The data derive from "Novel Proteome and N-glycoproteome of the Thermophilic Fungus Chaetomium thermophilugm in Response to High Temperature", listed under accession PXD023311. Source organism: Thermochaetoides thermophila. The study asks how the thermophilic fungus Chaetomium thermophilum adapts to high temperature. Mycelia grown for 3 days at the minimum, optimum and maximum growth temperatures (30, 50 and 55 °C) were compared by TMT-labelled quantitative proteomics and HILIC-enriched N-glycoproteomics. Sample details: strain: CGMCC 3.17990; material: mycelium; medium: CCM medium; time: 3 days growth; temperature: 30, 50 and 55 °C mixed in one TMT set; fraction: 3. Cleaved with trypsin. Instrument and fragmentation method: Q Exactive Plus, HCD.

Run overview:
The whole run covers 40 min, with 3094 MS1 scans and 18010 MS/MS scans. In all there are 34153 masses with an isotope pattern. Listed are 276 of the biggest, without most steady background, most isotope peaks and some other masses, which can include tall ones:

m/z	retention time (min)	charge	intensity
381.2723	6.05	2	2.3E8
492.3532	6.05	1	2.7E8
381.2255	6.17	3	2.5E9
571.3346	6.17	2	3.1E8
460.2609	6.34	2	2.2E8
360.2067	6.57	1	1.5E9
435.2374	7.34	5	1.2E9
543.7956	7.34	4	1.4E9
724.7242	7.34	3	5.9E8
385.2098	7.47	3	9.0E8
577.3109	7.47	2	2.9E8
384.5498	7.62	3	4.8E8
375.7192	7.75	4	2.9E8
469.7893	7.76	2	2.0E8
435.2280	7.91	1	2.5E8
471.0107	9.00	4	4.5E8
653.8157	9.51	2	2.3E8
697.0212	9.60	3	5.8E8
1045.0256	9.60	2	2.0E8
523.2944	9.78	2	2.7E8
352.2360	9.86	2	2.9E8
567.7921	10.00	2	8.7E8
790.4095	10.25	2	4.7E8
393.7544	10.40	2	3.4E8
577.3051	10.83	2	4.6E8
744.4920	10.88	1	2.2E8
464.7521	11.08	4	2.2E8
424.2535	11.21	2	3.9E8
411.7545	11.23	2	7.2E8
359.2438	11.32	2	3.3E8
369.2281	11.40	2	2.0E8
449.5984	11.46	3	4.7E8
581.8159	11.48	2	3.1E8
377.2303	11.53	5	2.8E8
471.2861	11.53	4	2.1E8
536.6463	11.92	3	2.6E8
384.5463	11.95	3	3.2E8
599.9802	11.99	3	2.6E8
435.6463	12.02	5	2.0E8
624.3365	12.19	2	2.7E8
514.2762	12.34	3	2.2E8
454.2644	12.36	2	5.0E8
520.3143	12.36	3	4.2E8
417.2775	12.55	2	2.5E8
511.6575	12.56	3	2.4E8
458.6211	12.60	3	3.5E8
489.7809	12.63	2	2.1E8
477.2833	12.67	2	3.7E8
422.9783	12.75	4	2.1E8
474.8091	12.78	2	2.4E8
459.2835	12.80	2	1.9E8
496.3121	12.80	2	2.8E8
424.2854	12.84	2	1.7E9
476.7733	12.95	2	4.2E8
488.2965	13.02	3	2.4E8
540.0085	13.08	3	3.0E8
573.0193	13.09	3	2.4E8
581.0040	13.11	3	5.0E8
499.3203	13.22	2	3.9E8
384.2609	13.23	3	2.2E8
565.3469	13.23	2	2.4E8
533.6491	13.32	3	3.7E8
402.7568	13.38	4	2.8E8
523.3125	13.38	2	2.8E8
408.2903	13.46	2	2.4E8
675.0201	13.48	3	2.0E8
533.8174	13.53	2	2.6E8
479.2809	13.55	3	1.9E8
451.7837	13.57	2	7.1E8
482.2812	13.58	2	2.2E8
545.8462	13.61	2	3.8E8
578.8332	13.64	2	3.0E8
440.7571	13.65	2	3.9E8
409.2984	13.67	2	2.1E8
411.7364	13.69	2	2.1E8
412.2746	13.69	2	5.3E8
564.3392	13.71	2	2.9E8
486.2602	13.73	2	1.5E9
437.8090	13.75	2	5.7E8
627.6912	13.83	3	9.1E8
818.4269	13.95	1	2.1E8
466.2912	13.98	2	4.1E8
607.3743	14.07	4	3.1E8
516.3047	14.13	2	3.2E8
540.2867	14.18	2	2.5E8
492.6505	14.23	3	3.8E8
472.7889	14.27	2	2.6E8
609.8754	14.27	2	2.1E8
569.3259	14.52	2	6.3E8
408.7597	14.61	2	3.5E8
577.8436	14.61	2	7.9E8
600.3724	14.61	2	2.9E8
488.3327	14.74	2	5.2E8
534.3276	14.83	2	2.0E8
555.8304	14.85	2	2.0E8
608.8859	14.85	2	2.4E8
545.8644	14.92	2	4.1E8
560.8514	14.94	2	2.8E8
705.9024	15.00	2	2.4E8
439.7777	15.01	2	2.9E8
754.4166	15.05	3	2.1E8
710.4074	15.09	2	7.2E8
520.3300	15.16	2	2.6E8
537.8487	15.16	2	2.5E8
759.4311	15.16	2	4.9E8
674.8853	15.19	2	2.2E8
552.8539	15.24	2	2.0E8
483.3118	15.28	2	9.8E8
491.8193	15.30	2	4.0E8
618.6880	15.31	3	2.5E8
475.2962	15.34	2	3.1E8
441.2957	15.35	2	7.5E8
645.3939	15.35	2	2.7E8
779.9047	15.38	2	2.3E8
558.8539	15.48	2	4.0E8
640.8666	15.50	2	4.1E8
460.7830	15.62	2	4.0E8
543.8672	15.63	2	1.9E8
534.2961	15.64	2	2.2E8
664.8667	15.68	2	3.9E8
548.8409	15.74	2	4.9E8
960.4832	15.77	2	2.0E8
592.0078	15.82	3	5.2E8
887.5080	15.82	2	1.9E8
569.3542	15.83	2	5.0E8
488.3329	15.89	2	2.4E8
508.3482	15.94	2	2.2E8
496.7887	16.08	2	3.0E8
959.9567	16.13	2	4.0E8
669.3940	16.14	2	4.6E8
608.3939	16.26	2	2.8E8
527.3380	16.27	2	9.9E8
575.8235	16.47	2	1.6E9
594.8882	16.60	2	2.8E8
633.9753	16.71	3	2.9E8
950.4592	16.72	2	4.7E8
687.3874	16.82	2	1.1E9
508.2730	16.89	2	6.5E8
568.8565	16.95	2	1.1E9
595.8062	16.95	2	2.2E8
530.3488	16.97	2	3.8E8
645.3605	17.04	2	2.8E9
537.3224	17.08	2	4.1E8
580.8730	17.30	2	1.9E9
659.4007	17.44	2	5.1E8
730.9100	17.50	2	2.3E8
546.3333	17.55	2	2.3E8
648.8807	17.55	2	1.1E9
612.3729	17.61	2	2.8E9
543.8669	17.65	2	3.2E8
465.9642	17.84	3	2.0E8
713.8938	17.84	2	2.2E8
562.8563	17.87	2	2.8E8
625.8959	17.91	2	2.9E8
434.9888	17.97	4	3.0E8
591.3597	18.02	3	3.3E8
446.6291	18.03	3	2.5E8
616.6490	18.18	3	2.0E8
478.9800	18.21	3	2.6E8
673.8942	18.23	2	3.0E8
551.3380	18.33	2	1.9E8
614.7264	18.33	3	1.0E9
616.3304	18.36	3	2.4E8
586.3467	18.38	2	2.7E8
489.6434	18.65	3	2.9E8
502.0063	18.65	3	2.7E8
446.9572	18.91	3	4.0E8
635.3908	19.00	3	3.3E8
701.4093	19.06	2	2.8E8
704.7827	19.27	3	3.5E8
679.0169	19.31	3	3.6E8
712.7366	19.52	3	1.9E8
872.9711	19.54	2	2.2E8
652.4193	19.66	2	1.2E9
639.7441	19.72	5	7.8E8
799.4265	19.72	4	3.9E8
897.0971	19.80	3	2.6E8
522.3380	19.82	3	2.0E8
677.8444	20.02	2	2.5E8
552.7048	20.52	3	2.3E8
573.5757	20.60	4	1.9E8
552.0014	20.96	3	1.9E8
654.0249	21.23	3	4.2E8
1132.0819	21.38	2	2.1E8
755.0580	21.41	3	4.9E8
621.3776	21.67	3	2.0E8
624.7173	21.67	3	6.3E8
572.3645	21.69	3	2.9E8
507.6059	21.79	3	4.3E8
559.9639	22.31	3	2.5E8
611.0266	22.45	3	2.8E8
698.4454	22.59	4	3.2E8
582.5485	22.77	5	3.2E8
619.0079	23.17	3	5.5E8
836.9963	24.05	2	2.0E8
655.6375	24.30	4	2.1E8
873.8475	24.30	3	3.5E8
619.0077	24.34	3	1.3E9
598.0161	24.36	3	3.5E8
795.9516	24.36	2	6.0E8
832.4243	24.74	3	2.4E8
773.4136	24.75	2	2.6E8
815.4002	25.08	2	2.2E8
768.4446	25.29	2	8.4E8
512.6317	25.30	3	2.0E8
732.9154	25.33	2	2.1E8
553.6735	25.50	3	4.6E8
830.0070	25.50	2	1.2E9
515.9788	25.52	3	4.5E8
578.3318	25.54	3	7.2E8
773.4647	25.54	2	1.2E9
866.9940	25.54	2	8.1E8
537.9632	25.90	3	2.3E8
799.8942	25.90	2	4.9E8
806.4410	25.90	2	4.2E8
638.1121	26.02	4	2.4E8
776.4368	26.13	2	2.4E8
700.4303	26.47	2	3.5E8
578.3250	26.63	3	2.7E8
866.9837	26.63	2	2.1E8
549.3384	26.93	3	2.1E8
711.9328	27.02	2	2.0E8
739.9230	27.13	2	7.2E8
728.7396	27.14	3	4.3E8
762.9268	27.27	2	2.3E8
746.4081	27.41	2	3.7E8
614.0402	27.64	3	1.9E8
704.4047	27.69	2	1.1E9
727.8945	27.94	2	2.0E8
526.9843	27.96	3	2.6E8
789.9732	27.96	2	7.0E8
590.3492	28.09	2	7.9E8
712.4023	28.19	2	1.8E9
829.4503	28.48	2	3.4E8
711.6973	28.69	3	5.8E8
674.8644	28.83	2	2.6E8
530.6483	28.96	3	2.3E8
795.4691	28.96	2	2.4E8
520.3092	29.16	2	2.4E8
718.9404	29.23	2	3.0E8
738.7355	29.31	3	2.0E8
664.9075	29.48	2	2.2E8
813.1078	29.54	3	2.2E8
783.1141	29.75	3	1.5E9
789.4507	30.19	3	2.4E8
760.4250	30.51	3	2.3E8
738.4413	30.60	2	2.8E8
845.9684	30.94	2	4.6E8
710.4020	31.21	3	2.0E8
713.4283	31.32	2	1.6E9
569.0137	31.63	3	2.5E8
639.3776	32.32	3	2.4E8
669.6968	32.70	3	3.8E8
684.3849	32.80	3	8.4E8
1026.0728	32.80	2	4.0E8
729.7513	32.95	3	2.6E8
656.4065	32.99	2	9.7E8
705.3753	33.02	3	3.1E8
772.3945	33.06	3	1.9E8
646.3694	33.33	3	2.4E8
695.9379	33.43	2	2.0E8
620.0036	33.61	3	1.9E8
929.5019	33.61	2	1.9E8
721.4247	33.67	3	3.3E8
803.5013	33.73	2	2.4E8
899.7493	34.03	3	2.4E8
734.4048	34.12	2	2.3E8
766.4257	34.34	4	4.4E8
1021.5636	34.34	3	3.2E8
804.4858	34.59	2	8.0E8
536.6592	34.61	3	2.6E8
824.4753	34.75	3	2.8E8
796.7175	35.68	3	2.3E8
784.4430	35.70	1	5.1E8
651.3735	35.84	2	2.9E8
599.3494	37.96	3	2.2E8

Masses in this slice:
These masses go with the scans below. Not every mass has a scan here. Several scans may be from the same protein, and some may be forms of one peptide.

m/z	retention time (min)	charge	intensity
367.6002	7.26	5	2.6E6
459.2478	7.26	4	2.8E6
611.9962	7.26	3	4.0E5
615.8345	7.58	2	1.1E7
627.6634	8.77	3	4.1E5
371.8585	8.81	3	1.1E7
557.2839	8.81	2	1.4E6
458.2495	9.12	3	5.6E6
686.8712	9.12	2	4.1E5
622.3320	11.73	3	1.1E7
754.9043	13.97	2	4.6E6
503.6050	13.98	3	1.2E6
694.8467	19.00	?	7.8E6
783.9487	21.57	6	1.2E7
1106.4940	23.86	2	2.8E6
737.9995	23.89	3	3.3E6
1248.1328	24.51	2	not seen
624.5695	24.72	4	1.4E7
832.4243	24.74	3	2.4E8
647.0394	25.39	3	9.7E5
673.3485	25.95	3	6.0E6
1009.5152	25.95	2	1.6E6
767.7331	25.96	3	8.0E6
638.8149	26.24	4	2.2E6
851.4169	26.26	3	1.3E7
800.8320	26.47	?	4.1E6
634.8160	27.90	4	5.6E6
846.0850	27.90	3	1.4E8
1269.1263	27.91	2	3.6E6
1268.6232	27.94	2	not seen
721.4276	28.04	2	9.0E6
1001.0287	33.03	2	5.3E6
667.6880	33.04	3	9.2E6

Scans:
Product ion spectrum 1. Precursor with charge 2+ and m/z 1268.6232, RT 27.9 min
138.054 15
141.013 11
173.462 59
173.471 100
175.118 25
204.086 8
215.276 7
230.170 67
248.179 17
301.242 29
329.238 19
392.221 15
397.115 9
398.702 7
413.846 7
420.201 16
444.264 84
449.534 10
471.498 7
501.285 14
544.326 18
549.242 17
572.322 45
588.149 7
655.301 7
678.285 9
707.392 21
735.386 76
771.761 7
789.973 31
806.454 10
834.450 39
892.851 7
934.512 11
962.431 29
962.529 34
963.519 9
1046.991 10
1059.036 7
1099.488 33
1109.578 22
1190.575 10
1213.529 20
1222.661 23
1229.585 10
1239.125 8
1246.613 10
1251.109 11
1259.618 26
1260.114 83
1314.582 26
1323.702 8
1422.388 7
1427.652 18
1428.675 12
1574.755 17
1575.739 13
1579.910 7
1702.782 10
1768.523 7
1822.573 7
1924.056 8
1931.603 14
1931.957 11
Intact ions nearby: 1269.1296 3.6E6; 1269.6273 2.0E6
Best match: (+229.16)-VDGAYVQFLTNHGNLEENMR
Estimated confidence: almost certain
Peak assignments: 175.118 [y1], 420.201 [y3], 549.242 [y4], 678.285 [y5], 962.431 [y8], 1099.488 [y9], 1213.529 [y10], 1314.582 [y11], 1427.652 [y12], 1702.782 [y14], 1046.991 [y18++], 329.238 [b1], 444.264 [b2], 501.285 [b3], 572.322 [b4], 735.386 [b5], 834.450 [b6], 1109.578 [b8], 1222.661 [b9], 1323.702 [b10], 301.242 [a1], 544.326 [a4], 707.392 [a5], 806.454 [a6], 1259.618 [p-H2O++], 1260.114 [p-NH3++], 230.170 [tag ion]

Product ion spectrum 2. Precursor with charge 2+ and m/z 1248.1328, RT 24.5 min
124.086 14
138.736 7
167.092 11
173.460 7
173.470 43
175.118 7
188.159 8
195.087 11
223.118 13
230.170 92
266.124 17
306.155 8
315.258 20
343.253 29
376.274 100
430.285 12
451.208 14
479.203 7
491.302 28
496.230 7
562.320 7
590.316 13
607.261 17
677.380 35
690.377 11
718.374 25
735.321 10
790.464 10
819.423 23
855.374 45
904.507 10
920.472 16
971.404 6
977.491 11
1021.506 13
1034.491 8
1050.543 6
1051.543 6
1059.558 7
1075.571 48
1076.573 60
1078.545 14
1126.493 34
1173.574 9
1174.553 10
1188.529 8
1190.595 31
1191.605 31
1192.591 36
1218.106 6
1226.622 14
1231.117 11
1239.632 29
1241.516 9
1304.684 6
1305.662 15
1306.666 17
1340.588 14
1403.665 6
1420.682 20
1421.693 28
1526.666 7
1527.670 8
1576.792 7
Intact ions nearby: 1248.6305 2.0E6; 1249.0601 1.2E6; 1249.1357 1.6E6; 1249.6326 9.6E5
Best match: (+229.16)-ISC(+57.02)QTTGTNIN(+0.98)GNNLWDK(+229.16)
Estimated confidence: almost certain
Peak assignments: 376.274 [y1], 491.302 [y2], 677.380 [y3], 790.464 [y4], 904.507 [y5], 1075.571 [y7], 1190.595 [y8], 343.253 [b1], 430.285 [b2], 590.316 [b3], 718.374 [b4], 819.423 [b5], 920.472 [b6], 977.491 [b7], 1078.545 [b8], 1192.591 [b9], 1305.662 [b10], 1420.682 [b11], 1173.574 [y8-NH3], 1403.665 [b11-NH3], 315.258 [a1], 562.320 [a3], 690.377 [a4], 1050.543 [a8], 230.170 [tag ion], 1051.543 [a8 iso1], 1076.573 [y7 iso1], 1191.605 [y8 iso1], 1306.666 [b10 iso1], 1421.693 [b11 iso1]

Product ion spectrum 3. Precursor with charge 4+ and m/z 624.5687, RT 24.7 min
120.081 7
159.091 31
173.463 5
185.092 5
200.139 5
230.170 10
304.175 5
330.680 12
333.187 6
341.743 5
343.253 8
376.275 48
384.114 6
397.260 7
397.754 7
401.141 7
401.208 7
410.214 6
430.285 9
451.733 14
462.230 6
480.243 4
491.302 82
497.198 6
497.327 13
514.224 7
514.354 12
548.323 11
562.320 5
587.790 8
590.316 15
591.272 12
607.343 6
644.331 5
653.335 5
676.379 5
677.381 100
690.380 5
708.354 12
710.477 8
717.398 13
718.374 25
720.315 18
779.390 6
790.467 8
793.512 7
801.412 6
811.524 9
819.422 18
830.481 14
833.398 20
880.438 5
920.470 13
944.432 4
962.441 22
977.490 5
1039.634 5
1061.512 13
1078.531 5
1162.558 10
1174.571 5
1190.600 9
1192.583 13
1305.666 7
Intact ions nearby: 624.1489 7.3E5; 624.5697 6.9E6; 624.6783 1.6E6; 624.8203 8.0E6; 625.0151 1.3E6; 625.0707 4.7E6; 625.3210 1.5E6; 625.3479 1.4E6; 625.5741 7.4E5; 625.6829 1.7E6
Same neutral mass as scan 2, at another charge and at about the same time. Shared peaks include that scan's b8, b9, b10, y1, y2, y3, y4 and y8.
Best match: (+229.16)-ISC(+57.02)QTTGTNIN(+0.98)GNNLWDK(+229.16)
Estimated confidence: about even
Other contenders: (+229.16)-ISC(+57.02)QTTGTNINGN(+0.98)NLWDK(+229.16) - less likely; (+229.16)-ISC(+57.02)QTTGTNINGNN(+0.98)LWDK(+229.16) - less likely
Peak assignments for the leading candidate: 376.275 [y1], 491.302 [y2], 677.381 [y3], 790.467 [y4], 1190.600 [y8], 343.253 [b1], 430.285 [b2], 590.316 [b3], 718.374 [b4], 819.422 [b5], 920.470 [b6], 977.490 [b7], 1078.531 [b8], 1192.583 [b9], 1305.666 [b10], 330.680 [y3-NH3++], 779.390 [y12-H2O++], 880.438 [y14-H2O++], 801.412 [b5-H2O], 1061.512 [b8-NH3], 1174.571 [b9-H2O], 562.320 [a3], 690.380 [a4], 401.141 [N(+0.98)GNN internal], 159.091 [immonium W], 230.170 [tag ion]

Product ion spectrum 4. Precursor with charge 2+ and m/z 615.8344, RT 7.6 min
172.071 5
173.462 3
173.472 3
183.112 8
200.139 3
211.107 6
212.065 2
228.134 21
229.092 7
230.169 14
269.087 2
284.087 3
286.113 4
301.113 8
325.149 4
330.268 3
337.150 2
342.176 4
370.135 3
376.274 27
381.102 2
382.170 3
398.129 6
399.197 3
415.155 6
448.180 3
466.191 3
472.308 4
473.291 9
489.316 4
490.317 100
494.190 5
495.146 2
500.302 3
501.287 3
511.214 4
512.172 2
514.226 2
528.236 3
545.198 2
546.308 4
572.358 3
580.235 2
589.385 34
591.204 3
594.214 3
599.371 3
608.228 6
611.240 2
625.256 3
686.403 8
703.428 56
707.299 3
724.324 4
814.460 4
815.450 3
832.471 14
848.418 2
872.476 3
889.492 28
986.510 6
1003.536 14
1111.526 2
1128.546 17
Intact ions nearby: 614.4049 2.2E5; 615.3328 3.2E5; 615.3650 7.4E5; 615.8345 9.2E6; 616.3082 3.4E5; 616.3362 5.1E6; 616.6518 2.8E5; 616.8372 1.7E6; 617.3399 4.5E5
Best match: LNNGENVNK(+229.16)
Estimated confidence: almost certain
Peak assignments: 376.274 [y1], 490.317 [y2], 589.385 [y3], 703.428 [y4], 832.471 [y5], 889.492 [y6], 1003.536 [y7], 228.134 [b2], 342.176 [b3], 399.197 [b4], 528.236 [b5], 472.308 [y2-H2O], 473.291 [y2-NH3], 572.358 [y3-NH3], 686.403 [y4-NH3], 814.460 [y5-H2O], 815.450 [y5-NH3], 986.510 [y7-NH3], 211.107 [b2-NH3], 325.149 [b3-NH3], 382.170 [b4-NH3], 511.214 [b5-NH3], 625.256 [b6-NH3], 724.324 [b7-NH3], 200.139 [a2], 172.071 [NG internal], 229.092 [NN internal], 286.113 [NNG internal], 301.113 [NGE internal], 415.155 [NNGE internal], 230.169 [tag ion]

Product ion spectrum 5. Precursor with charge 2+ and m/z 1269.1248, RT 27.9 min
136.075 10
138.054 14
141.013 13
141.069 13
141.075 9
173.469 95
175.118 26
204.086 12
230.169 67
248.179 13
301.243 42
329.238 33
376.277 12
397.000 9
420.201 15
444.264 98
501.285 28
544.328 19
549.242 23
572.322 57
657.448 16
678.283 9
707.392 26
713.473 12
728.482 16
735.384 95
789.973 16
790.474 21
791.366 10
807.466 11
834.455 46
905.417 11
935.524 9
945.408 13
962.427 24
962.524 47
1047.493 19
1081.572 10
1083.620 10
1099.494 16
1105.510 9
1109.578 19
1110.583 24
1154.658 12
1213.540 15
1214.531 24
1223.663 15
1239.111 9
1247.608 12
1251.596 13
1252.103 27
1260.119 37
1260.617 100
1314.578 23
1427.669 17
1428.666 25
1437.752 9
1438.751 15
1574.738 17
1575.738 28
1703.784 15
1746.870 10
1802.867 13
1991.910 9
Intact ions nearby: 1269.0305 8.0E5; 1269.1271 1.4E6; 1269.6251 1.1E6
Best match: (+229.16)-VDGAYVQFLTNHGNLEENMR isolated at M+1
Estimated confidence: almost certain
Peak assignments: 175.118 [y1], 420.201 [y3], 549.242 [y4], 678.283 [y5], 791.366 [y6], 905.417 [y7], 962.427 [y8], 1099.494 [y9], 1213.540 [y10], 1314.578 [y11], 1427.669 [y12], 1574.738 [y13], 329.238 [b1], 444.264 [b2], 501.285 [b3], 572.322 [b4], 735.384 [b5], 834.455 [b6], 1109.578 [b8], 1437.752 [b11], 945.408 [y8-NH3], 301.243 [a1], 544.328 [a4], 707.392 [a5], 1260.119 [p-NH3++], 136.075 [immonium Y], 230.169 [tag ion], 1110.583 [b8 iso1], 1260.617 [p-NH3++ iso1], 1428.666 [y12 iso1], 1438.751 [b11 iso1], 1575.738 [y13 iso1]

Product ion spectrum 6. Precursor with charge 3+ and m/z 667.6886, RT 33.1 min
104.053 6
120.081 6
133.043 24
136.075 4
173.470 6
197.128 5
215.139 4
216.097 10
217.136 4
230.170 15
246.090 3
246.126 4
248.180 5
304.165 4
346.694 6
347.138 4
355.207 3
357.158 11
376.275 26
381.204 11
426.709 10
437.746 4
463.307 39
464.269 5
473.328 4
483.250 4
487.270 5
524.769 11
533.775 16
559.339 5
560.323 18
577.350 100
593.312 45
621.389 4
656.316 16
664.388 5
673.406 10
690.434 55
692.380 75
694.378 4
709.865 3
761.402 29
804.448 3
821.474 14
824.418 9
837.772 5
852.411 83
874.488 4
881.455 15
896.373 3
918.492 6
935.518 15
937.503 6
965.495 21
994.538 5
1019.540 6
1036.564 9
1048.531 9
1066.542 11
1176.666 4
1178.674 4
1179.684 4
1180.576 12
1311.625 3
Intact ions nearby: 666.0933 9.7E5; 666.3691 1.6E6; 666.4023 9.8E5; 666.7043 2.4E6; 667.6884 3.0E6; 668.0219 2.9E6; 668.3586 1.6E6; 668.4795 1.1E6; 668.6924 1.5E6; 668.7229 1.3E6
Best match: (+229.16)-SFEVC(+57.02)ITNMLNSK(+229.16)
Estimated confidence: almost certain
Peak assignments: 376.275 [y1], 463.307 [y2], 577.350 [y3], 690.434 [y4], 821.474 [y5], 935.518 [y6], 1036.564 [y7], 464.269 [b2], 593.312 [b3], 692.380 [b4], 852.411 [b5], 965.495 [b6], 1066.542 [b7], 1180.576 [b8], 1311.625 [b9], 559.339 [y3-H2O], 560.323 [y3-NH3], 673.406 [y4-NH3], 804.448 [y5-NH3], 918.492 [y6-NH3], 1019.540 [y7-NH3], 1048.531 [b7-H2O], 664.388 [a4], 824.418 [a5], 937.503 [a6], 197.128 [IT-H2O internal], 215.139 [IT internal], 216.097 [TN internal], 246.090 [NM internal], 347.138 [TNM internal], 104.053 [immonium M], 120.081 [immonium F], 133.043 [immonium C(cam)], 230.170 [tag ion]

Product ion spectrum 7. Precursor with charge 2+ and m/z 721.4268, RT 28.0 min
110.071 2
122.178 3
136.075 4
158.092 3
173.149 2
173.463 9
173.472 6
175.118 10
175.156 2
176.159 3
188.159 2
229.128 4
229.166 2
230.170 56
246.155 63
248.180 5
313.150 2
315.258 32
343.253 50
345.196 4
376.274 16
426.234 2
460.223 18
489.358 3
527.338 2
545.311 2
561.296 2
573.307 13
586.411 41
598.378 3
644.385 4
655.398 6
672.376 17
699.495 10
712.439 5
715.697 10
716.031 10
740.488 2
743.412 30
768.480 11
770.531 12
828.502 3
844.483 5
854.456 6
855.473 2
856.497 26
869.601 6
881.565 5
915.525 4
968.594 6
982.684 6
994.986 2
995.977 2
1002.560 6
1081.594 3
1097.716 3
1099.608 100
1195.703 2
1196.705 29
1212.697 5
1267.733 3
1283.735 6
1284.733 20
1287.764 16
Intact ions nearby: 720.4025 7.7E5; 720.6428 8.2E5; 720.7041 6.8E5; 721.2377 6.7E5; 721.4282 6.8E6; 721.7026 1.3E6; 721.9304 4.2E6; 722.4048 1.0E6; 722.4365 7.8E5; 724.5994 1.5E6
Best match: (+229.16)-LPSAGILSLDAR
Estimated confidence: highly likely
Peak assignments: 175.118 [y1], 246.155 [y2], 561.296 [y5], 844.483 [y8], 915.525 [y9], 1002.560 [y10], 1099.608 [y11], 343.253 [b1], 527.338 [b3], 598.378 [b4], 655.398 [b5], 768.480 [b6], 881.565 [b7], 968.594 [b8], 1196.705 [b10], 1267.733 [b11], 158.092 [y1-NH3], 229.128 [y2-NH3], 1081.594 [y11-H2O], 315.258 [a1], 740.488 [a6], 313.150 [PSAG internal], 426.234 [PSAGI internal], 230.170 [tag ion]

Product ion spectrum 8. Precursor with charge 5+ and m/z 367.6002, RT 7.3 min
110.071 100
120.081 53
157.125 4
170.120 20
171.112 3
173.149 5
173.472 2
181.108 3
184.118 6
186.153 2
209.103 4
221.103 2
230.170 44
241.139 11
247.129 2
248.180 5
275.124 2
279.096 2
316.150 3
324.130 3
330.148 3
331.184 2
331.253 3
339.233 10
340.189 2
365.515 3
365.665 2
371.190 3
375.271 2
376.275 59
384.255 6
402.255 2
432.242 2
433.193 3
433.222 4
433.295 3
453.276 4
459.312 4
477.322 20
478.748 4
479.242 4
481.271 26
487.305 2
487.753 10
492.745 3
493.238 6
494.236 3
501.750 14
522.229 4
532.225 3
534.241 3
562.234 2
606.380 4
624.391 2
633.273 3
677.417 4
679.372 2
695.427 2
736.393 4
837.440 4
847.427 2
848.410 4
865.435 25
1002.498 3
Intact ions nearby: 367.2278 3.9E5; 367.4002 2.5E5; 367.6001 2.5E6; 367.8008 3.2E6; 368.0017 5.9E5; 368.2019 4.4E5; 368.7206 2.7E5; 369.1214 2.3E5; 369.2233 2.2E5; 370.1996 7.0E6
Best match: (+229.16)-HNPTGEHHAFTK(+229.16)
Estimated confidence: almost certain
Peak assignments: 376.275 [y1], 477.322 [y2], 624.391 [y3], 695.427 [y4], 184.118 [b1++], 481.271 [b2], 241.139 [b2++], 679.372 [b4], 340.189 [b4++], 736.393 [b5], 865.435 [b6], 433.222 [b6++], 1002.498 [b7], 501.750 [b7++], 459.312 [y2-H2O], 606.380 [y3-H2O], 677.417 [y4-H2O], 331.184 [b4-H2O++], 847.427 [b6-H2O], 848.410 [b6-NH3], 492.745 [b7-H2O++], 493.238 [b7-NH3++], 339.233 [a1], 453.276 [a2], 837.440 [a6], 181.108 [HA-CO internal], 209.103 [HA internal], 247.129 [HH-CO internal], 275.124 [HH internal], 324.130 [GEH internal], 522.229 [PTGEH internal], 110.071 [immonium H], 120.081 [immonium F], 230.170 [tag ion]

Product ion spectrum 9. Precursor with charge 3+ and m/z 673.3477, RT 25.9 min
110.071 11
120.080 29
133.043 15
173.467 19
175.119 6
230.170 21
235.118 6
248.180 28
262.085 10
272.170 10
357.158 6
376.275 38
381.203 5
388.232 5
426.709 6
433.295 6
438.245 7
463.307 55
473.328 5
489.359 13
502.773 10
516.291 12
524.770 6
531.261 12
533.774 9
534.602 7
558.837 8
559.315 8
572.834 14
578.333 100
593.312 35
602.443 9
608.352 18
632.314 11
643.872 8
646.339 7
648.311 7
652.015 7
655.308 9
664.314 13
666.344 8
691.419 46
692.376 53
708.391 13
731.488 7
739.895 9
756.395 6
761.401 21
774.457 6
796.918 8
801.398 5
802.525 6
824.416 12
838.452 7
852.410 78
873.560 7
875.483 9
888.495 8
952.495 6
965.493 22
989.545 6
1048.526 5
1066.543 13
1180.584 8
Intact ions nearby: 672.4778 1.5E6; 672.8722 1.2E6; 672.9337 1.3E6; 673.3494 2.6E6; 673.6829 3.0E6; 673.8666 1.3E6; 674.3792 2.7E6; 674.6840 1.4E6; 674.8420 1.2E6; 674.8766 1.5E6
Relative to scan 6, the neutral mass is about 16.98 Da heavier. The peaks in common include scan 6's b3, b4, b5, b6, b7, b8, y1 and y2. Shifted by that mass: scan 6's y5 to 838.452, y6 to 952.495.
Best match: (+229.16)-SFEVC(+57.02)ITNM(+15.99)LN(+0.98)SK(+229.16)
Estimated confidence: almost certain
Peak assignments: 376.275 [y1], 463.307 [y2], 578.333 [y3], 691.419 [y4], 838.452 [y5], 952.495 [y6], 593.312 [b3], 692.376 [b4], 852.410 [b5], 965.493 [b6], 1066.543 [b7], 1180.584 [b8], 774.457 [y5-CH4SO], 888.495 [y6-CH4SO], 989.545 [y7-CH4SO], 1048.526 [b7-H2O], 824.416 [a5], 652.015 [p-CH4SO+++], 262.085 [NM(+15.99) internal], 120.080 [immonium F], 133.043 [immonium C(cam)], 230.170 [tag ion]

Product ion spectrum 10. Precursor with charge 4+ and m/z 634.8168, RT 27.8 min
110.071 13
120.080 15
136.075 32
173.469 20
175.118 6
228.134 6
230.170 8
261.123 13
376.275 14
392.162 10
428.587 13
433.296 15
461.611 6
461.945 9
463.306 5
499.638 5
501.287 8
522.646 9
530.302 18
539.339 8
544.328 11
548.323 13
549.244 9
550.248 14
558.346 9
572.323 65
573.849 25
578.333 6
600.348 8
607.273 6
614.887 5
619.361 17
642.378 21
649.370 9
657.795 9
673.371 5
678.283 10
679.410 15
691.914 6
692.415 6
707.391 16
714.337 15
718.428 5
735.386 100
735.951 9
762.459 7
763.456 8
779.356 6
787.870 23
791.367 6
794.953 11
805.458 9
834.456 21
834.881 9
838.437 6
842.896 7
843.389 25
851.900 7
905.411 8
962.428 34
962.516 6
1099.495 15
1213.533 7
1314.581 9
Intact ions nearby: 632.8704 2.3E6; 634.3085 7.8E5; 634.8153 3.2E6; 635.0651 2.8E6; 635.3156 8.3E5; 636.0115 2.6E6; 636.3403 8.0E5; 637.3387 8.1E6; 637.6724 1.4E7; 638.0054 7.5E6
Same neutral mass as scan 1, in a different charge state and at about the same time. Shared peaks include scan 1's b6, y1, y4, y5, y8, y9, y10 and y11.
Best match: (+229.16)-VDGAYVQFLTNHGNLEENMR
Estimated confidence: almost certain
Peak assignments: 175.118 [y1], 549.244 [y4], 678.283 [y5], 791.367 [y6], 905.411 [y7], 962.428 [y8], 1099.495 [y9], 550.248 [y9++], 1213.533 [y10], 607.273 [y10++], 1314.581 [y11], 657.795 [y11++], 714.337 [y12++], 787.870 [y13++], 851.900 [y14++], 501.287 [b3], 572.323 [b4], 735.386 [b5], 834.456 [b6], 962.516 [b7], 779.356 [y13-NH3++], 842.896 [y14-H2O++], 843.389 [y14-NH3++], 544.328 [a4], 707.391 [a5], 228.134 [VQ internal], 110.071 [immonium H], 120.080 [immonium F], 136.075 [immonium Y], 230.170 [tag ion]

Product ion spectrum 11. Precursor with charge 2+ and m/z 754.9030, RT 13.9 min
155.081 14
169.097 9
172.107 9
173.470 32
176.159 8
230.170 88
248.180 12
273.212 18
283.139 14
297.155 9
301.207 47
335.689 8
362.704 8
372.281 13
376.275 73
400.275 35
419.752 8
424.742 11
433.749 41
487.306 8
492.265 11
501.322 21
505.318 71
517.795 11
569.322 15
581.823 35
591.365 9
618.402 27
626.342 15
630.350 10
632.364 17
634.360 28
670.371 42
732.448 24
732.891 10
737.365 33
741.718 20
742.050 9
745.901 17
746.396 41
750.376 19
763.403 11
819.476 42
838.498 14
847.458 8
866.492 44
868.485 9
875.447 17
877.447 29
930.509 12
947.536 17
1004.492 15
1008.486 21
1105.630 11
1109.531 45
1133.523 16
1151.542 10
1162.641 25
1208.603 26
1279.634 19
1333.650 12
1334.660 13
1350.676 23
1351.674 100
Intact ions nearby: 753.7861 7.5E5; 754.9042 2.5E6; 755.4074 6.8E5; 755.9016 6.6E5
Best match: (+229.16)-AVTMNEEEK(+229.16)
Estimated confidence: almost certain
Peak assignments: 376.275 [y1], 505.318 [y2], 634.360 [y3], 763.403 [y4], 877.447 [y5], 1008.486 [y6], 1109.531 [y7], 1208.603 [y8], 301.207 [b1], 400.275 [b2], 501.322 [b3], 632.364 [b4], 875.447 [b6], 1004.492 [b7], 1133.523 [b8], 487.306 [y2-H2O], 273.212 [a1], 372.281 [a2], 847.458 [a6], 745.901 [p-H2O++], 230.170 [tag ion]

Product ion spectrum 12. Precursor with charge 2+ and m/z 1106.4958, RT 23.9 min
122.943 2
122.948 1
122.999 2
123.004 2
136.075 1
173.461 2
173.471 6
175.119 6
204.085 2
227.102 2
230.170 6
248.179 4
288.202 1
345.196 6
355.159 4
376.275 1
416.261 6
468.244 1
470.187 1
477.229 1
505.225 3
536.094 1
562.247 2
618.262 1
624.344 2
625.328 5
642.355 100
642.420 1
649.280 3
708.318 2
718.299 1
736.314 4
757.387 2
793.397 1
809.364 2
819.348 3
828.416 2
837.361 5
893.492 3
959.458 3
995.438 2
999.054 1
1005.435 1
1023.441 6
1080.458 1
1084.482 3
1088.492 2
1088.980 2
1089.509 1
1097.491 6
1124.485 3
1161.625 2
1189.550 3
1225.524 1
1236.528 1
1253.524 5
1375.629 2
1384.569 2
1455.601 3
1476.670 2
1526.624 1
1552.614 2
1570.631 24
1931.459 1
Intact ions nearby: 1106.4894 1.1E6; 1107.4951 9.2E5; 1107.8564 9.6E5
Best match: (+229.16)-DC(+57.02)GSSTWTEMADPEQIR
Estimated confidence: almost certain
Peak assignments: 175.119 [y1], 288.202 [y2], 416.261 [y3], 642.355 [y5], 757.387 [y6], 828.416 [y7], 959.458 [y8], 1088.492 [y9], 1189.550 [y10], 1375.629 [y11], 1476.670 [y12], 345.196 [b1], 505.225 [b2], 562.247 [b3], 649.280 [b4], 736.314 [b5], 837.361 [b6], 1023.441 [b7], 1124.485 [b8], 1253.524 [b9], 1384.569 [b10], 1455.601 [b11], 1570.631 [b12], 624.344 [y5-H2O], 625.328 [y5-NH3], 718.299 [b5-H2O], 819.348 [b6-H2O], 1005.435 [b7-H2O], 1552.614 [b12-H2O], 477.229 [a2], 708.318 [a5], 809.364 [a6], 995.438 [a7], 1225.524 [a9], 1097.491 [p-H2O++], 227.102 [PE internal], 355.159 [PEQ internal], 468.244 [PEQI internal], 470.187 [DPEQ internal], 230.170 [tag ion]

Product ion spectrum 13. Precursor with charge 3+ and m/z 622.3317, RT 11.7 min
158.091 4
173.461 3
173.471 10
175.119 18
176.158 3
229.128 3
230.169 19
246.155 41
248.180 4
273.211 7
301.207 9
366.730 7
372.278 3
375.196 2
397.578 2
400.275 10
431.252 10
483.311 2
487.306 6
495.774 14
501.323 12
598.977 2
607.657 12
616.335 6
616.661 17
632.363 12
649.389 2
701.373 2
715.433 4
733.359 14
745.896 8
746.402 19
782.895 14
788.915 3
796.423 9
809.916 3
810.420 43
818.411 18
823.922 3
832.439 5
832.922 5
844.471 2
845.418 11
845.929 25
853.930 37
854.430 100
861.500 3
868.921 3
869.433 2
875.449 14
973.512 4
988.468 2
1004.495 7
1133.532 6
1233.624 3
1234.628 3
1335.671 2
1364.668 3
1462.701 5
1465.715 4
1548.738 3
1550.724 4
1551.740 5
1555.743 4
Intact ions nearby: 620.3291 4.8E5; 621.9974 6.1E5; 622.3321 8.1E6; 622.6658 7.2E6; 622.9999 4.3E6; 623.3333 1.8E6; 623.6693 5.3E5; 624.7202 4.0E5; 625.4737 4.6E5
Compared with scan 11, the neutral mass is about 356.18 Da heavier. The peaks in common include that scan's b1, b2, b3, b4, b6, b7 and b8. Shifted by that mass: that scan's y2 to 861.500 (y5 here), y5 to 1233.624 (y8 here), y6 to 1364.668 (y9 here), y7 to 1465.715 (y10 here).
Best match: (+229.16)-AVTMNEEEK(+229.16)EAR
Estimated confidence: almost certain
Peak assignments: 175.119 [y1], 246.155 [y2], 375.196 [y3], 366.730 [y4++], 861.500 [y5], 431.252 [y5++], 495.774 [y6++], 1233.624 [y8], 1364.668 [y9], 1465.715 [y10], 733.359 [y10++], 782.895 [y11++], 301.207 [b1], 400.275 [b2], 501.323 [b3], 632.363 [b4], 746.402 [b5], 875.449 [b6], 1004.495 [b7], 1133.532 [b8], 745.896 [b9++], 810.420 [b10++], 158.091 [y1-NH3], 229.128 [y2-NH3], 715.433 [y4-NH3], 844.471 [y5-NH3], 973.512 [y6-NH3], 483.311 [b3-H2O], 273.211 [a1], 372.278 [a2], 616.661 [p-NH3+++], 487.306 [EK(+229.16) internal], 230.169 [tag ion], 1234.628 [y8 iso1]

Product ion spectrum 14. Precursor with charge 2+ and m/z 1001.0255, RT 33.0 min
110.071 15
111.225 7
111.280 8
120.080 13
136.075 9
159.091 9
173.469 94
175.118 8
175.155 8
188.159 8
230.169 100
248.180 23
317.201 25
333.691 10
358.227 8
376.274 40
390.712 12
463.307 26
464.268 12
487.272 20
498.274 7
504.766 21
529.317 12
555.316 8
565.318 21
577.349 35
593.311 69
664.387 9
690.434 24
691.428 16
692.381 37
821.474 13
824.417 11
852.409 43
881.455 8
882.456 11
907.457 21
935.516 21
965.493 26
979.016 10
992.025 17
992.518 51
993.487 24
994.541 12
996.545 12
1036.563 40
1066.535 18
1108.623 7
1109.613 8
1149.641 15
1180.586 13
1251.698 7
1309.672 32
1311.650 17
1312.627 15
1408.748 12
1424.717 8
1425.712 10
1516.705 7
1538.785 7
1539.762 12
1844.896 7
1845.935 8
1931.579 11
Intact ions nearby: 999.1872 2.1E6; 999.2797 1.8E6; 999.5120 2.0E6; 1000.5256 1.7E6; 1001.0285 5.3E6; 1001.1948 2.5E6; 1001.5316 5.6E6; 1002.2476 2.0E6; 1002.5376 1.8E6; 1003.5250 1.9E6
The same neutral mass as scan 6, in a different charge state and at about the same time. Recurring here: that scan's b8, y1, y2, y3, y4, y5, y6 and y7.
Best match: (+229.16)-SFEVC(+57.02)ITNMLNSK(+229.16)
Estimated confidence: almost certain
Peak assignments: 376.274 [y1], 463.307 [y2], 577.349 [y3], 690.434 [y4], 821.474 [y5], 935.516 [y6], 1036.563 [y7], 1149.641 [y8], 1309.672 [y9], 1408.748 [y10], 317.201 [b1], 464.268 [b2], 593.311 [b3], 692.381 [b4], 852.409 [b5], 965.493 [b6], 1066.535 [b7], 1180.586 [b8], 1424.717 [b10], 565.318 [a3], 664.387 [a4], 824.417 [a5], 992.025 [p-H2O++], 992.518 [p-NH3++], 120.080 [immonium F], 230.169 [tag ion], 1425.712 [b10 iso1]

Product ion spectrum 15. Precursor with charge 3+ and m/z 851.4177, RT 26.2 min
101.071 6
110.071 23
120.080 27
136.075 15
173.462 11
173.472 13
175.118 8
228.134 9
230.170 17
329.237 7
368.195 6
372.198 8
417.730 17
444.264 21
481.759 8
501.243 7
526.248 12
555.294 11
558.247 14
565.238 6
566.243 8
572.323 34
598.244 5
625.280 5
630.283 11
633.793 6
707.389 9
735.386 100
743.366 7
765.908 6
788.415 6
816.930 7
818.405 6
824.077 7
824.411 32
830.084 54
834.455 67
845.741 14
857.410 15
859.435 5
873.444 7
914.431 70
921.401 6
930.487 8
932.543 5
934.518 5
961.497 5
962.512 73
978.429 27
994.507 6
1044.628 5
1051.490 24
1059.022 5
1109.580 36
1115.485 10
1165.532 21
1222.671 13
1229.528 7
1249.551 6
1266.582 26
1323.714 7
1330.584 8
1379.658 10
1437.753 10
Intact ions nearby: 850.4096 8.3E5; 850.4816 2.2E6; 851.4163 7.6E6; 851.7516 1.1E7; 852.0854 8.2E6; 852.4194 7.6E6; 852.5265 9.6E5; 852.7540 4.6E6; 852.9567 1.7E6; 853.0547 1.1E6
Relative to scan 10, the neutral mass is about 15.99 Da heavier. Recurring here: scan 10's b4, b5, b6, b7 and y1. Shifted by that mass, divided by the ion's charge: that scan's y4 to 565.238, y7 to 921.401, y8 to 978.429, y9 to 1115.485, y9++ to 558.247.
Best match: (+229.16)-VDGAYVQFLTNHGNLEENM(+15.99)R
Estimated confidence: almost certain
Peak assignments: 175.118 [y1], 565.238 [y4], 921.401 [y7], 978.429 [y8], 1115.485 [y9], 558.247 [y9++], 1229.528 [y10], 1330.584 [y11], 329.237 [b1], 444.264 [b2], 572.323 [b4], 735.386 [b5], 834.455 [b6], 962.512 [b7], 1109.580 [b8], 1222.671 [b9], 1323.714 [b10], 1437.753 [b11], 873.444 [b14++], 994.507 [b16++], 1059.022 [b17++], 372.198 [y3-CH4SO], 501.243 [y4-CH4SO], 630.283 [y5-CH4SO], 743.366 [y6-CH4SO], 857.410 [y7-CH4SO], 914.431 [y8-CH4SO], 1051.490 [y9-CH4SO], 526.248 [y9-CH4SO++], 1165.532 [y10-CH4SO], 1266.582 [y11-CH4SO], 1379.658 [y12-CH4SO], 707.389 [a5], 934.518 [a7], 830.084 [p-CH4SO+++], 845.741 [p-NH3+++], 228.134 [VQ internal], 101.071 [immonium Q], 110.071 [immonium H], 120.080 [immonium F], 136.075 [immonium Y], 230.170 [tag ion]

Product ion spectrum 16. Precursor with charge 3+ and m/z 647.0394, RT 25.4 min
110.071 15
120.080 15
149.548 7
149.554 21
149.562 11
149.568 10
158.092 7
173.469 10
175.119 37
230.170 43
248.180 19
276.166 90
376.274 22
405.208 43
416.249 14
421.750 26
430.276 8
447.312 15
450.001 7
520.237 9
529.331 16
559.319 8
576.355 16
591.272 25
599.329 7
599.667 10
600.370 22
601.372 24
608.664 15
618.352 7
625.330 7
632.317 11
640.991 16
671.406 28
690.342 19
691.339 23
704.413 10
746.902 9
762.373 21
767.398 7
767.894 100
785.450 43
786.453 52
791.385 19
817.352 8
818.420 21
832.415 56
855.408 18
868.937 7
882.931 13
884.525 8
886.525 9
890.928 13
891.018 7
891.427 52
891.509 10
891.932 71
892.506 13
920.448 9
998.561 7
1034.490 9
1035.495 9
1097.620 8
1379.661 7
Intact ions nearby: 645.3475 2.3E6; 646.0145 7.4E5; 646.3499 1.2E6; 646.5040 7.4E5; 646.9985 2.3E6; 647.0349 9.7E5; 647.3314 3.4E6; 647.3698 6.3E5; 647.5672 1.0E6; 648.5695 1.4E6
Best match: (+229.16)-VLREDVFFQEAK(+229.16)
Estimated confidence: highly likely
Peak assignments: 376.274 [y1], 447.312 [y2], 576.355 [y3], 704.413 [y4], 1097.620 [y7], 421.750 [b5++], 618.352 [b8++], 746.902 [b10++], 120.080 [immonium F], 230.170 [tag ion]

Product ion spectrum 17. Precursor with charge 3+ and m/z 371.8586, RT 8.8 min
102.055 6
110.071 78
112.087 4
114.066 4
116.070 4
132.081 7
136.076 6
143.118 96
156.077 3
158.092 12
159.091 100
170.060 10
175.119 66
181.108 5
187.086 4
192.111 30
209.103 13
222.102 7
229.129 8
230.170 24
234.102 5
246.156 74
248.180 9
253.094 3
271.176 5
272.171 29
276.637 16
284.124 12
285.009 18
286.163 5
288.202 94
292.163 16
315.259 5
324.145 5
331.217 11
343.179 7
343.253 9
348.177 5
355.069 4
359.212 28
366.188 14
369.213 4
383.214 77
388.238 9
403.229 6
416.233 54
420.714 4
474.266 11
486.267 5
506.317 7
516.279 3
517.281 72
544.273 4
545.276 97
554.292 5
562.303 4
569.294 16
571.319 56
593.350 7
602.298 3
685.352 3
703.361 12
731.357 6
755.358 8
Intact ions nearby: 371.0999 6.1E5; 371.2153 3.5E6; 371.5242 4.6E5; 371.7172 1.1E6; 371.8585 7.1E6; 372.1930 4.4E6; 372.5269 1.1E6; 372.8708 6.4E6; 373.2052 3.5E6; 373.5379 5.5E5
Best match: (+229.16)-EGEWHAR
Estimated confidence: almost certain
Peak assignments: 175.119 [y1], 246.156 [y2], 383.214 [y3], 192.111 [y3++], 569.294 [y4], 755.358 [y6], 359.212 [b1], 416.233 [b2], 545.276 [b3], 731.357 [b4], 158.092 [y1-NH3], 229.129 [y2-NH3], 276.637 [y4-NH3++], 331.217 [a1], 388.238 [a2], 517.281 [a3], 703.361 [a4], 181.108 [HA-CO internal], 209.103 [HA internal], 324.145 [WH internal], 102.055 [immonium E], 110.071 [immonium H], 112.087 [immonium R-NH3], 159.091 [immonium W], 230.170 [tag ion]

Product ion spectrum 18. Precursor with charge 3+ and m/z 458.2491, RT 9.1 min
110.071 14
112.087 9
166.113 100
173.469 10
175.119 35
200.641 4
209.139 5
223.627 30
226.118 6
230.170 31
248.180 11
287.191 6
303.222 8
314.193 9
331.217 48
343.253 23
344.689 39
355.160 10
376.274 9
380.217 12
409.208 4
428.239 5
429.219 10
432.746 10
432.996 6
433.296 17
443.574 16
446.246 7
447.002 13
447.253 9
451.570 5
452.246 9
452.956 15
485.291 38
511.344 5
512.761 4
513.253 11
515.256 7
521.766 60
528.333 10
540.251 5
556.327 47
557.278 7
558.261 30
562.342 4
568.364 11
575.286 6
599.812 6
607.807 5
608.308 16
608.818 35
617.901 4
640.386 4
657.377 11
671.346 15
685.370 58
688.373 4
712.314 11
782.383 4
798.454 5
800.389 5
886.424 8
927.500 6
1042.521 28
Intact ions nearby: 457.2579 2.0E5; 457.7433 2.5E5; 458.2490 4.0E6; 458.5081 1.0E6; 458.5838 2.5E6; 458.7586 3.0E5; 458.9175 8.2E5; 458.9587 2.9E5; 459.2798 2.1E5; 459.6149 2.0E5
Best match: (+229.16)-TPGAEIEDRR
Estimated confidence: almost certain
Peak assignments: 175.119 [y1], 166.113 [y2++], 446.246 [y3], 223.627 [y3++], 575.286 [y4], 688.373 [y5], 344.689 [y5++], 409.208 [y6++], 521.766 [y9++], 331.217 [b1], 485.291 [b3], 556.327 [b4], 685.370 [b5], 798.454 [b6], 927.500 [b7], 1042.521 [b8], 599.812 [b9++], 314.193 [y2-NH3], 428.239 [y3-H2O], 429.219 [y3-NH3], 557.278 [y4-H2O], 558.261 [y4-NH3], 671.346 [y5-NH3], 800.389 [y6-NH3], 512.761 [y9-H2O++], 513.253 [y9-NH3++], 303.222 [a1], 528.333 [a4], 657.377 [a5], 452.246 [p-H2O+++], 226.118 [PGA internal], 355.160 [PGAE internal], 112.087 [immonium R-NH3], 230.170 [tag ion]

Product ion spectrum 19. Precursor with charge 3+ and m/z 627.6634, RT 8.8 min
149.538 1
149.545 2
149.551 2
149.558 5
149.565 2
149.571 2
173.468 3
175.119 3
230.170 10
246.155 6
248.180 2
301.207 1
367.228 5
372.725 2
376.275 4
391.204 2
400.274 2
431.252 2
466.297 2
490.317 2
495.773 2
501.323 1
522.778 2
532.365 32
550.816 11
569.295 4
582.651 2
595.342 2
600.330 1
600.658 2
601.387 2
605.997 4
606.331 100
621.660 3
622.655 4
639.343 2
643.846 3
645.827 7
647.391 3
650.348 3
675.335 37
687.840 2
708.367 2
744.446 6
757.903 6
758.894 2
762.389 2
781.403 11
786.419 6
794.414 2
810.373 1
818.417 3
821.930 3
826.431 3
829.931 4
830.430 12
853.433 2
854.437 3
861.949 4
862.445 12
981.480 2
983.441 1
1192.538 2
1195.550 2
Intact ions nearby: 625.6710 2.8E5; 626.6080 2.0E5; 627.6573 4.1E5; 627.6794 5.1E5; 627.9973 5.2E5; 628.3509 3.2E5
Compared with scan 13, this peptide measures about 16.00 Da heavier. Recurring here: that scan's b1, b2, b3, y1, y2, y5++ and y6++. Moved by the same mass, divided by the ion's charge: that scan's b10++ to 818.417.
Best match: (+229.16)-AVTM(+15.99)NEEEK(+229.16)EAR
Estimated confidence: highly likely
Peak assignments: 175.119 [y1], 246.155 [y2], 431.252 [y5++], 495.773 [y6++], 301.207 [b1], 400.274 [b2], 501.323 [b3], 818.417 [b10++], 606.331 [p-CH4SO+++], 621.660 [p-H2O+++], 230.170 [tag ion]
Further peaks fit a co-eluting peptide: (+229.16)-HVEADAERPDGVK(+229.16), 3+, precursor 627.68. Ions: 376.275 [y1], 466.297 [b2], 532.365 [y3], 595.342 [b3], 647.391 [y4], 744.446 [y5], 781.403 [b5], 981.480 [b7]

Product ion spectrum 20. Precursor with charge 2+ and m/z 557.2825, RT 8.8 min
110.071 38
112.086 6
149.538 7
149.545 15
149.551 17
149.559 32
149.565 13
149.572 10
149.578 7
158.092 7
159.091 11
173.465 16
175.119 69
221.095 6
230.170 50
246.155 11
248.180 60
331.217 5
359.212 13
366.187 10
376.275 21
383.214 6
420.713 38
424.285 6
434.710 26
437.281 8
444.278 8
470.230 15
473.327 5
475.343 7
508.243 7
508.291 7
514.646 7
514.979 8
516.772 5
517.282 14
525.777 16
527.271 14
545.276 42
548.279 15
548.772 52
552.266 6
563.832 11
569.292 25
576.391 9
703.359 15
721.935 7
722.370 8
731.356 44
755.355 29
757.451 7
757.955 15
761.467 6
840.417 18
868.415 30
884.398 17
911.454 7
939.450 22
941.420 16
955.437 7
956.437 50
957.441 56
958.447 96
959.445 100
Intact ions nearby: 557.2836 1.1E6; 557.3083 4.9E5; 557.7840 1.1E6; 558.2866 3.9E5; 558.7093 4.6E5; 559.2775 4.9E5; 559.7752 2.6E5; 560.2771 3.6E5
The same neutral mass as scan 17, in a different charge state and at about the same time. Shared peaks include scan 17's b1, b3, b4, y1, y2, y3, y4 and y6.
Best match: (+229.16)-EGEWHAR
Estimated confidence: almost certain
Peak assignments: 175.119 [y1], 246.155 [y2], 383.214 [y3], 569.292 [y4], 755.355 [y6], 359.212 [b1], 545.276 [b3], 731.356 [b4], 868.415 [b5], 434.710 [b5++], 939.450 [b6], 470.230 [b6++], 158.092 [y1-NH3], 366.187 [y3-NH3], 552.266 [y4-NH3], 527.271 [b3-H2O], 331.217 [a1], 517.282 [a3], 703.359 [a4], 840.417 [a5], 911.454 [a6], 548.279 [p-H2O++], 548.772 [p-NH3++], 110.071 [immonium H], 112.086 [immonium R-NH3], 159.091 [immonium W], 230.170 [tag ion]

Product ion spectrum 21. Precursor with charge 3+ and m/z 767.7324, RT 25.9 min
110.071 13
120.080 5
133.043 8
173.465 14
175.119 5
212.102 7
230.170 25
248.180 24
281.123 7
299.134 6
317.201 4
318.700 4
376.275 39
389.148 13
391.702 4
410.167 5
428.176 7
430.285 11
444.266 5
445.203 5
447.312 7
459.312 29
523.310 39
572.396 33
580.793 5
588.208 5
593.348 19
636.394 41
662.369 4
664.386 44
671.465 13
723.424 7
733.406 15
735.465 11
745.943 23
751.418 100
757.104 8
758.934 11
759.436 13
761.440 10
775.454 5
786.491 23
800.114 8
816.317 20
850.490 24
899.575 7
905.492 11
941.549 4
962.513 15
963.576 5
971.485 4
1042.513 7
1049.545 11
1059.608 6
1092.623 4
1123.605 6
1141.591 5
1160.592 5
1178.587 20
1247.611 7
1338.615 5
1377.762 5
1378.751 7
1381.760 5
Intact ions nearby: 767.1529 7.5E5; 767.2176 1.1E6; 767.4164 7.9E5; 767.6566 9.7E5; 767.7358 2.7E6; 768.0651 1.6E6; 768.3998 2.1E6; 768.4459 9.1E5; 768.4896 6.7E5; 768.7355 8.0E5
Best match: (+229.16)-SIYASPGGSEC(+57.02)LDVLM(+15.99)K(+229.16)
Estimated confidence: almost certain
Peak assignments: 376.275 [y1], 523.310 [y2], 636.394 [y3], 318.700 [y3++], 735.465 [y4], 850.490 [y5], 963.576 [y6], 1123.605 [y7], 317.201 [b1], 430.285 [b2], 593.348 [b3], 664.386 [b4], 751.418 [b5], 905.492 [b7], 962.513 [b8], 1049.545 [b9], 1178.587 [b10], 1338.615 [b11], 459.312 [y2-CH4SO], 572.396 [y3-CH4SO], 671.465 [y4-CH4SO], 786.491 [y5-CH4SO], 899.575 [y6-CH4SO], 1059.608 [y7-CH4SO], 733.406 [b5-H2O], 723.424 [a5], 212.102 [PGG internal], 299.134 [SPGG internal], 389.148 [C(+57.02)LD internal], 428.176 [PGGSE internal], 588.208 [PGGSEC(+57.02) internal], 133.043 [immonium C(cam)], 230.170 [tag ion]

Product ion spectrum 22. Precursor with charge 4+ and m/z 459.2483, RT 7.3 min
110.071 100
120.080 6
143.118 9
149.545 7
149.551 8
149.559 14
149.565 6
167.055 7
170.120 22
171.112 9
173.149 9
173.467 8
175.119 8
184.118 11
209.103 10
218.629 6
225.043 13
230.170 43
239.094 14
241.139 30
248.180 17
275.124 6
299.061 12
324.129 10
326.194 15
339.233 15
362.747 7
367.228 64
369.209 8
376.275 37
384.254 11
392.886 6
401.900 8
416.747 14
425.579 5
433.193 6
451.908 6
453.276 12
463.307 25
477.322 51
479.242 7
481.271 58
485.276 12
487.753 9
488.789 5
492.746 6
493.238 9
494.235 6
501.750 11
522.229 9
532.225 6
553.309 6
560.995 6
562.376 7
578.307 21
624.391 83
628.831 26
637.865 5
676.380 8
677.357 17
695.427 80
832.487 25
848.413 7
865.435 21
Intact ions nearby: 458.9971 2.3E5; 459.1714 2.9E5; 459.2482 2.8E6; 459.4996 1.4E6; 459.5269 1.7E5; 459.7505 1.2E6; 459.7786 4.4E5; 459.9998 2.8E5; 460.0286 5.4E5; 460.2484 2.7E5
The same neutral mass as scan 8, at another charge and at about the same time. The peaks in common include scan 8's b2, b2++, b6, b7++, y1, y2, y3 and y4.
Best match: (+229.16)-HNPTGEHHAFTK(+229.16)
Estimated confidence: almost certain
Peak assignments: 376.275 [y1], 477.322 [y2], 624.391 [y3], 695.427 [y4], 832.487 [y5], 416.747 [y5++], 485.276 [y6++], 578.307 [y8++], 628.831 [y9++], 677.357 [y10++], 451.908 [y10+++], 367.228 [b1], 184.118 [b1++], 481.271 [b2], 241.139 [b2++], 865.435 [b6], 501.750 [b7++], 848.413 [b6-NH3], 492.746 [b7-H2O++], 493.238 [b7-NH3++], 339.233 [a1], 453.276 [a2], 209.103 [HA internal], 275.124 [HH internal], 324.129 [GEH internal], 522.229 [PTGEH internal], 110.071 [immonium H], 120.080 [immonium F], 230.170 [tag ion]

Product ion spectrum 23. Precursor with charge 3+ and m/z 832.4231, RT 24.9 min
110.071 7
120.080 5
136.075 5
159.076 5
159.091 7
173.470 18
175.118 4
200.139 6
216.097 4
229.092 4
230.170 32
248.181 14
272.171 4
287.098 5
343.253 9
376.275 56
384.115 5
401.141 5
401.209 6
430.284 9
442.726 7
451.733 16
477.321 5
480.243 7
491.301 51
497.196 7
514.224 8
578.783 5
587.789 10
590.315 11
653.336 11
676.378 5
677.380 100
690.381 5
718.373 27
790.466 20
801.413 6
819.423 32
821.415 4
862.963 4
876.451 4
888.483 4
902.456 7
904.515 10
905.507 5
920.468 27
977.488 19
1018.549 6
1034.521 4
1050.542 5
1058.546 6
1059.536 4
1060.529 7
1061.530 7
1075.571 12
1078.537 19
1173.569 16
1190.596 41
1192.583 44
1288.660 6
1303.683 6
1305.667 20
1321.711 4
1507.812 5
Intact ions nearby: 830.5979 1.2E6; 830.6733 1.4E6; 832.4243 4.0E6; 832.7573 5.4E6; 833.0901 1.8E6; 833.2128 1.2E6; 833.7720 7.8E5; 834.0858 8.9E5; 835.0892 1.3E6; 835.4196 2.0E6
Same neutral mass as scan 2, at another charge and at about the same time. Recurring here: that scan's b10, y1, y2, y3, y4, y5, y7 and y8.
Best match: (+229.16)-ISC(+57.02)QTTGTNIN(+0.98)GNNLWDK(+229.16)
Estimated confidence: highly likely
Peak assignments: 376.275 [y1], 491.301 [y2], 677.380 [y3], 790.466 [y4], 904.515 [y5], 1018.549 [y6], 1075.571 [y7], 1190.596 [y8], 1303.683 [y9], 343.253 [b1], 430.284 [b2], 590.315 [b3], 718.373 [b4], 819.423 [b5], 920.468 [b6], 977.488 [b7], 1078.537 [b8], 1192.583 [b9], 1305.667 [b10], 1058.546 [y7-NH3], 1173.569 [y8-NH3], 801.413 [b5-H2O], 902.456 [b6-H2O], 1060.529 [b8-H2O], 690.381 [a4], 1050.542 [a8], 159.076 [TG internal], 216.097 [TN internal], 229.092 [NN internal], 287.098 [N(+0.98)GN internal], 401.141 [N(+0.98)GNN internal], 159.091 [immonium W], 230.170 [tag ion], 1061.530 [b8-H2O iso1]

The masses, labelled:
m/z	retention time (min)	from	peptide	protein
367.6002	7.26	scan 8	(+229.16)-HNPTGEHHAFTK(+229.16)	P-type Na(+) transporter (G0SBC9)
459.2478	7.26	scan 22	(+229.16)-HNPTGEHHAFTK(+229.16)	P-type Na(+) transporter (G0SBC9)
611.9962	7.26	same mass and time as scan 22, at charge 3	(+229.16)-HNPTGEHHAFTK(+229.16)	P-type Na(+) transporter (G0SBC9)
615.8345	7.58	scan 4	LNNGENVNK(+229.16)	SH3b domain-containing protein (G0RZV2)
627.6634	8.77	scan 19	(+229.16)-AVTM(+15.99)NEEEK(+229.16)EAR	Alpha,alpha-trehalose phosphate synthase subunit-like protein (G0SC30)
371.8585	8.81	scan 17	(+229.16)-EGEWHAR	P-type Na(+) transporter (G0SBC9)
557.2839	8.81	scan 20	(+229.16)-EGEWHAR	P-type Na(+) transporter (G0SBC9)
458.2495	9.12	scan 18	(+229.16)-TPGAEIEDRR	Alpha,alpha-trehalose phosphate synthase subunit-like protein (G0SC30)
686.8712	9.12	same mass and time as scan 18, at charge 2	(+229.16)-TPGAEIEDRR	Alpha,alpha-trehalose phosphate synthase subunit-like protein (G0SC30)
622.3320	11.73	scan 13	(+229.16)-AVTMNEEEK(+229.16)EAR	Alpha,alpha-trehalose phosphate synthase subunit-like protein (G0SC30)
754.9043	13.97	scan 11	(+229.16)-AVTMNEEEK(+229.16)	Alpha,alpha-trehalose phosphate synthase subunit-like protein (G0SC30)
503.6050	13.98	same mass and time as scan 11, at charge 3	(+229.16)-AVTMNEEEK(+229.16)	Alpha,alpha-trehalose phosphate synthase subunit-like protein (G0SC30)
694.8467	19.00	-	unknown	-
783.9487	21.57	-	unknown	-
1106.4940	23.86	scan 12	(+229.16)-DC(+57.02)GSSTWTEMADPEQIR	Alpha,alpha-trehalose phosphate synthase subunit-like protein (G0SC30)
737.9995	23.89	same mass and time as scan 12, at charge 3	(+229.16)-DC(+57.02)GSSTWTEMADPEQIR	Alpha,alpha-trehalose phosphate synthase subunit-like protein (G0SC30)
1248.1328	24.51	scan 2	(+229.16)-ISC(+57.02)QTTGTNIN(+0.98)GNNLWDK(+229.16)	SH3b domain-containing protein (G0RZV2)
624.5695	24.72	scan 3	(+229.16)-ISC(+57.02)QTTGTNIN(+0.98)GNNLWDK(+229.16) (uncertain)	SH3b domain-containing protein (G0RZV2)
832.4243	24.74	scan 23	(+229.16)-ISC(+57.02)QTTGTNIN(+0.98)GNNLWDK(+229.16)	SH3b domain-containing protein (G0RZV2)
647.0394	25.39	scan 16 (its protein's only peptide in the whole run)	(+229.16)-VLREDVFFQEAK(+229.16)	5'-3' exoribonuclease (G0S058) (rests on one peptide)
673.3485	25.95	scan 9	(+229.16)-SFEVC(+57.02)ITNM(+15.99)LN(+0.98)SK(+229.16)	SH3b domain-containing protein (G0RZV2)
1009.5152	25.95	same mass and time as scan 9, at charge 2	(+229.16)-SFEVC(+57.02)ITNM(+15.99)LN(+0.98)SK(+229.16)	SH3b domain-containing protein (G0RZV2)
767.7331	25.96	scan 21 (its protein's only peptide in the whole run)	(+229.16)-SIYASPGGSEC(+57.02)LDVLM(+15.99)K(+229.16)	Actin-related protein 2/3 complex subunit 5 (G0RY60) (rests on one peptide)
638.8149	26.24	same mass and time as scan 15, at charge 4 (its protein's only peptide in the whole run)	(+229.16)-VDGAYVQFLTNHGNLEENM(+15.99)R	60S ribosomal protein L10-like protein (G0SEI1) (rests on one peptide)
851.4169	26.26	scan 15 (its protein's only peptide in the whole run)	(+229.16)-VDGAYVQFLTNHGNLEENM(+15.99)R	60S ribosomal protein L10-like protein (G0SEI1) (rests on one peptide)
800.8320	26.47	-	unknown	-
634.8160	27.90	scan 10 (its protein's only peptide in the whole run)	(+229.16)-VDGAYVQFLTNHGNLEENMR	60S ribosomal protein L10-like protein (G0SEI1) (rests on one peptide)
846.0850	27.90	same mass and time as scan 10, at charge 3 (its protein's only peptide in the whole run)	(+229.16)-VDGAYVQFLTNHGNLEENMR	60S ribosomal protein L10-like protein (G0SEI1) (rests on one peptide)
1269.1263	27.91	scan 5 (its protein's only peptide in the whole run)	(+229.16)-VDGAYVQFLTNHGNLEENMR isolated at M+1	60S ribosomal protein L10-like protein (G0SEI1) (rests on one peptide)
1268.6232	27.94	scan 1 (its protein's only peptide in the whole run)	(+229.16)-VDGAYVQFLTNHGNLEENMR	60S ribosomal protein L10-like protein (G0SEI1) (rests on one peptide)
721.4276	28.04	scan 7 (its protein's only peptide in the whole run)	(+229.16)-LPSAGILSLDAR	Protein phosphatase methylesterase 1 (G0SBK3) (rests on one peptide)
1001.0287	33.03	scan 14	(+229.16)-SFEVC(+57.02)ITNMLNSK(+229.16)	SH3b domain-containing protein (G0RZV2)
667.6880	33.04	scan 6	(+229.16)-SFEVC(+57.02)ITNMLNSK(+229.16)	SH3b domain-containing protein (G0RZV2)

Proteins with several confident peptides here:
- Scans 2, 3, 4, 6, 9, 14 and 23: 3 peptides of SH3b domain-containing protein (CTHT_0004310, G0RZV2, Chaetomium thermophilum). These scans cover residues 50-67, 167-179 and 211-219 of its 263 residues.
- Scans 8, 17, 20 and 22: 2 peptides of P-type Na(+) transporter (CTHT_0049790, G0SBC9, Chaetomium thermophilum). These scans cover residues 485-491 and 542-553 of its 1100 residues.
- Scans 11, 12, 13, 18 and 19: 4 peptides of Alpha,alpha-trehalose phosphate synthase subunit-like protein (CTHT_0055710, G0SC30, Chaetomium thermophilum). These scans cover residues 576-587, 719-735 and 752-761 of its 905 residues.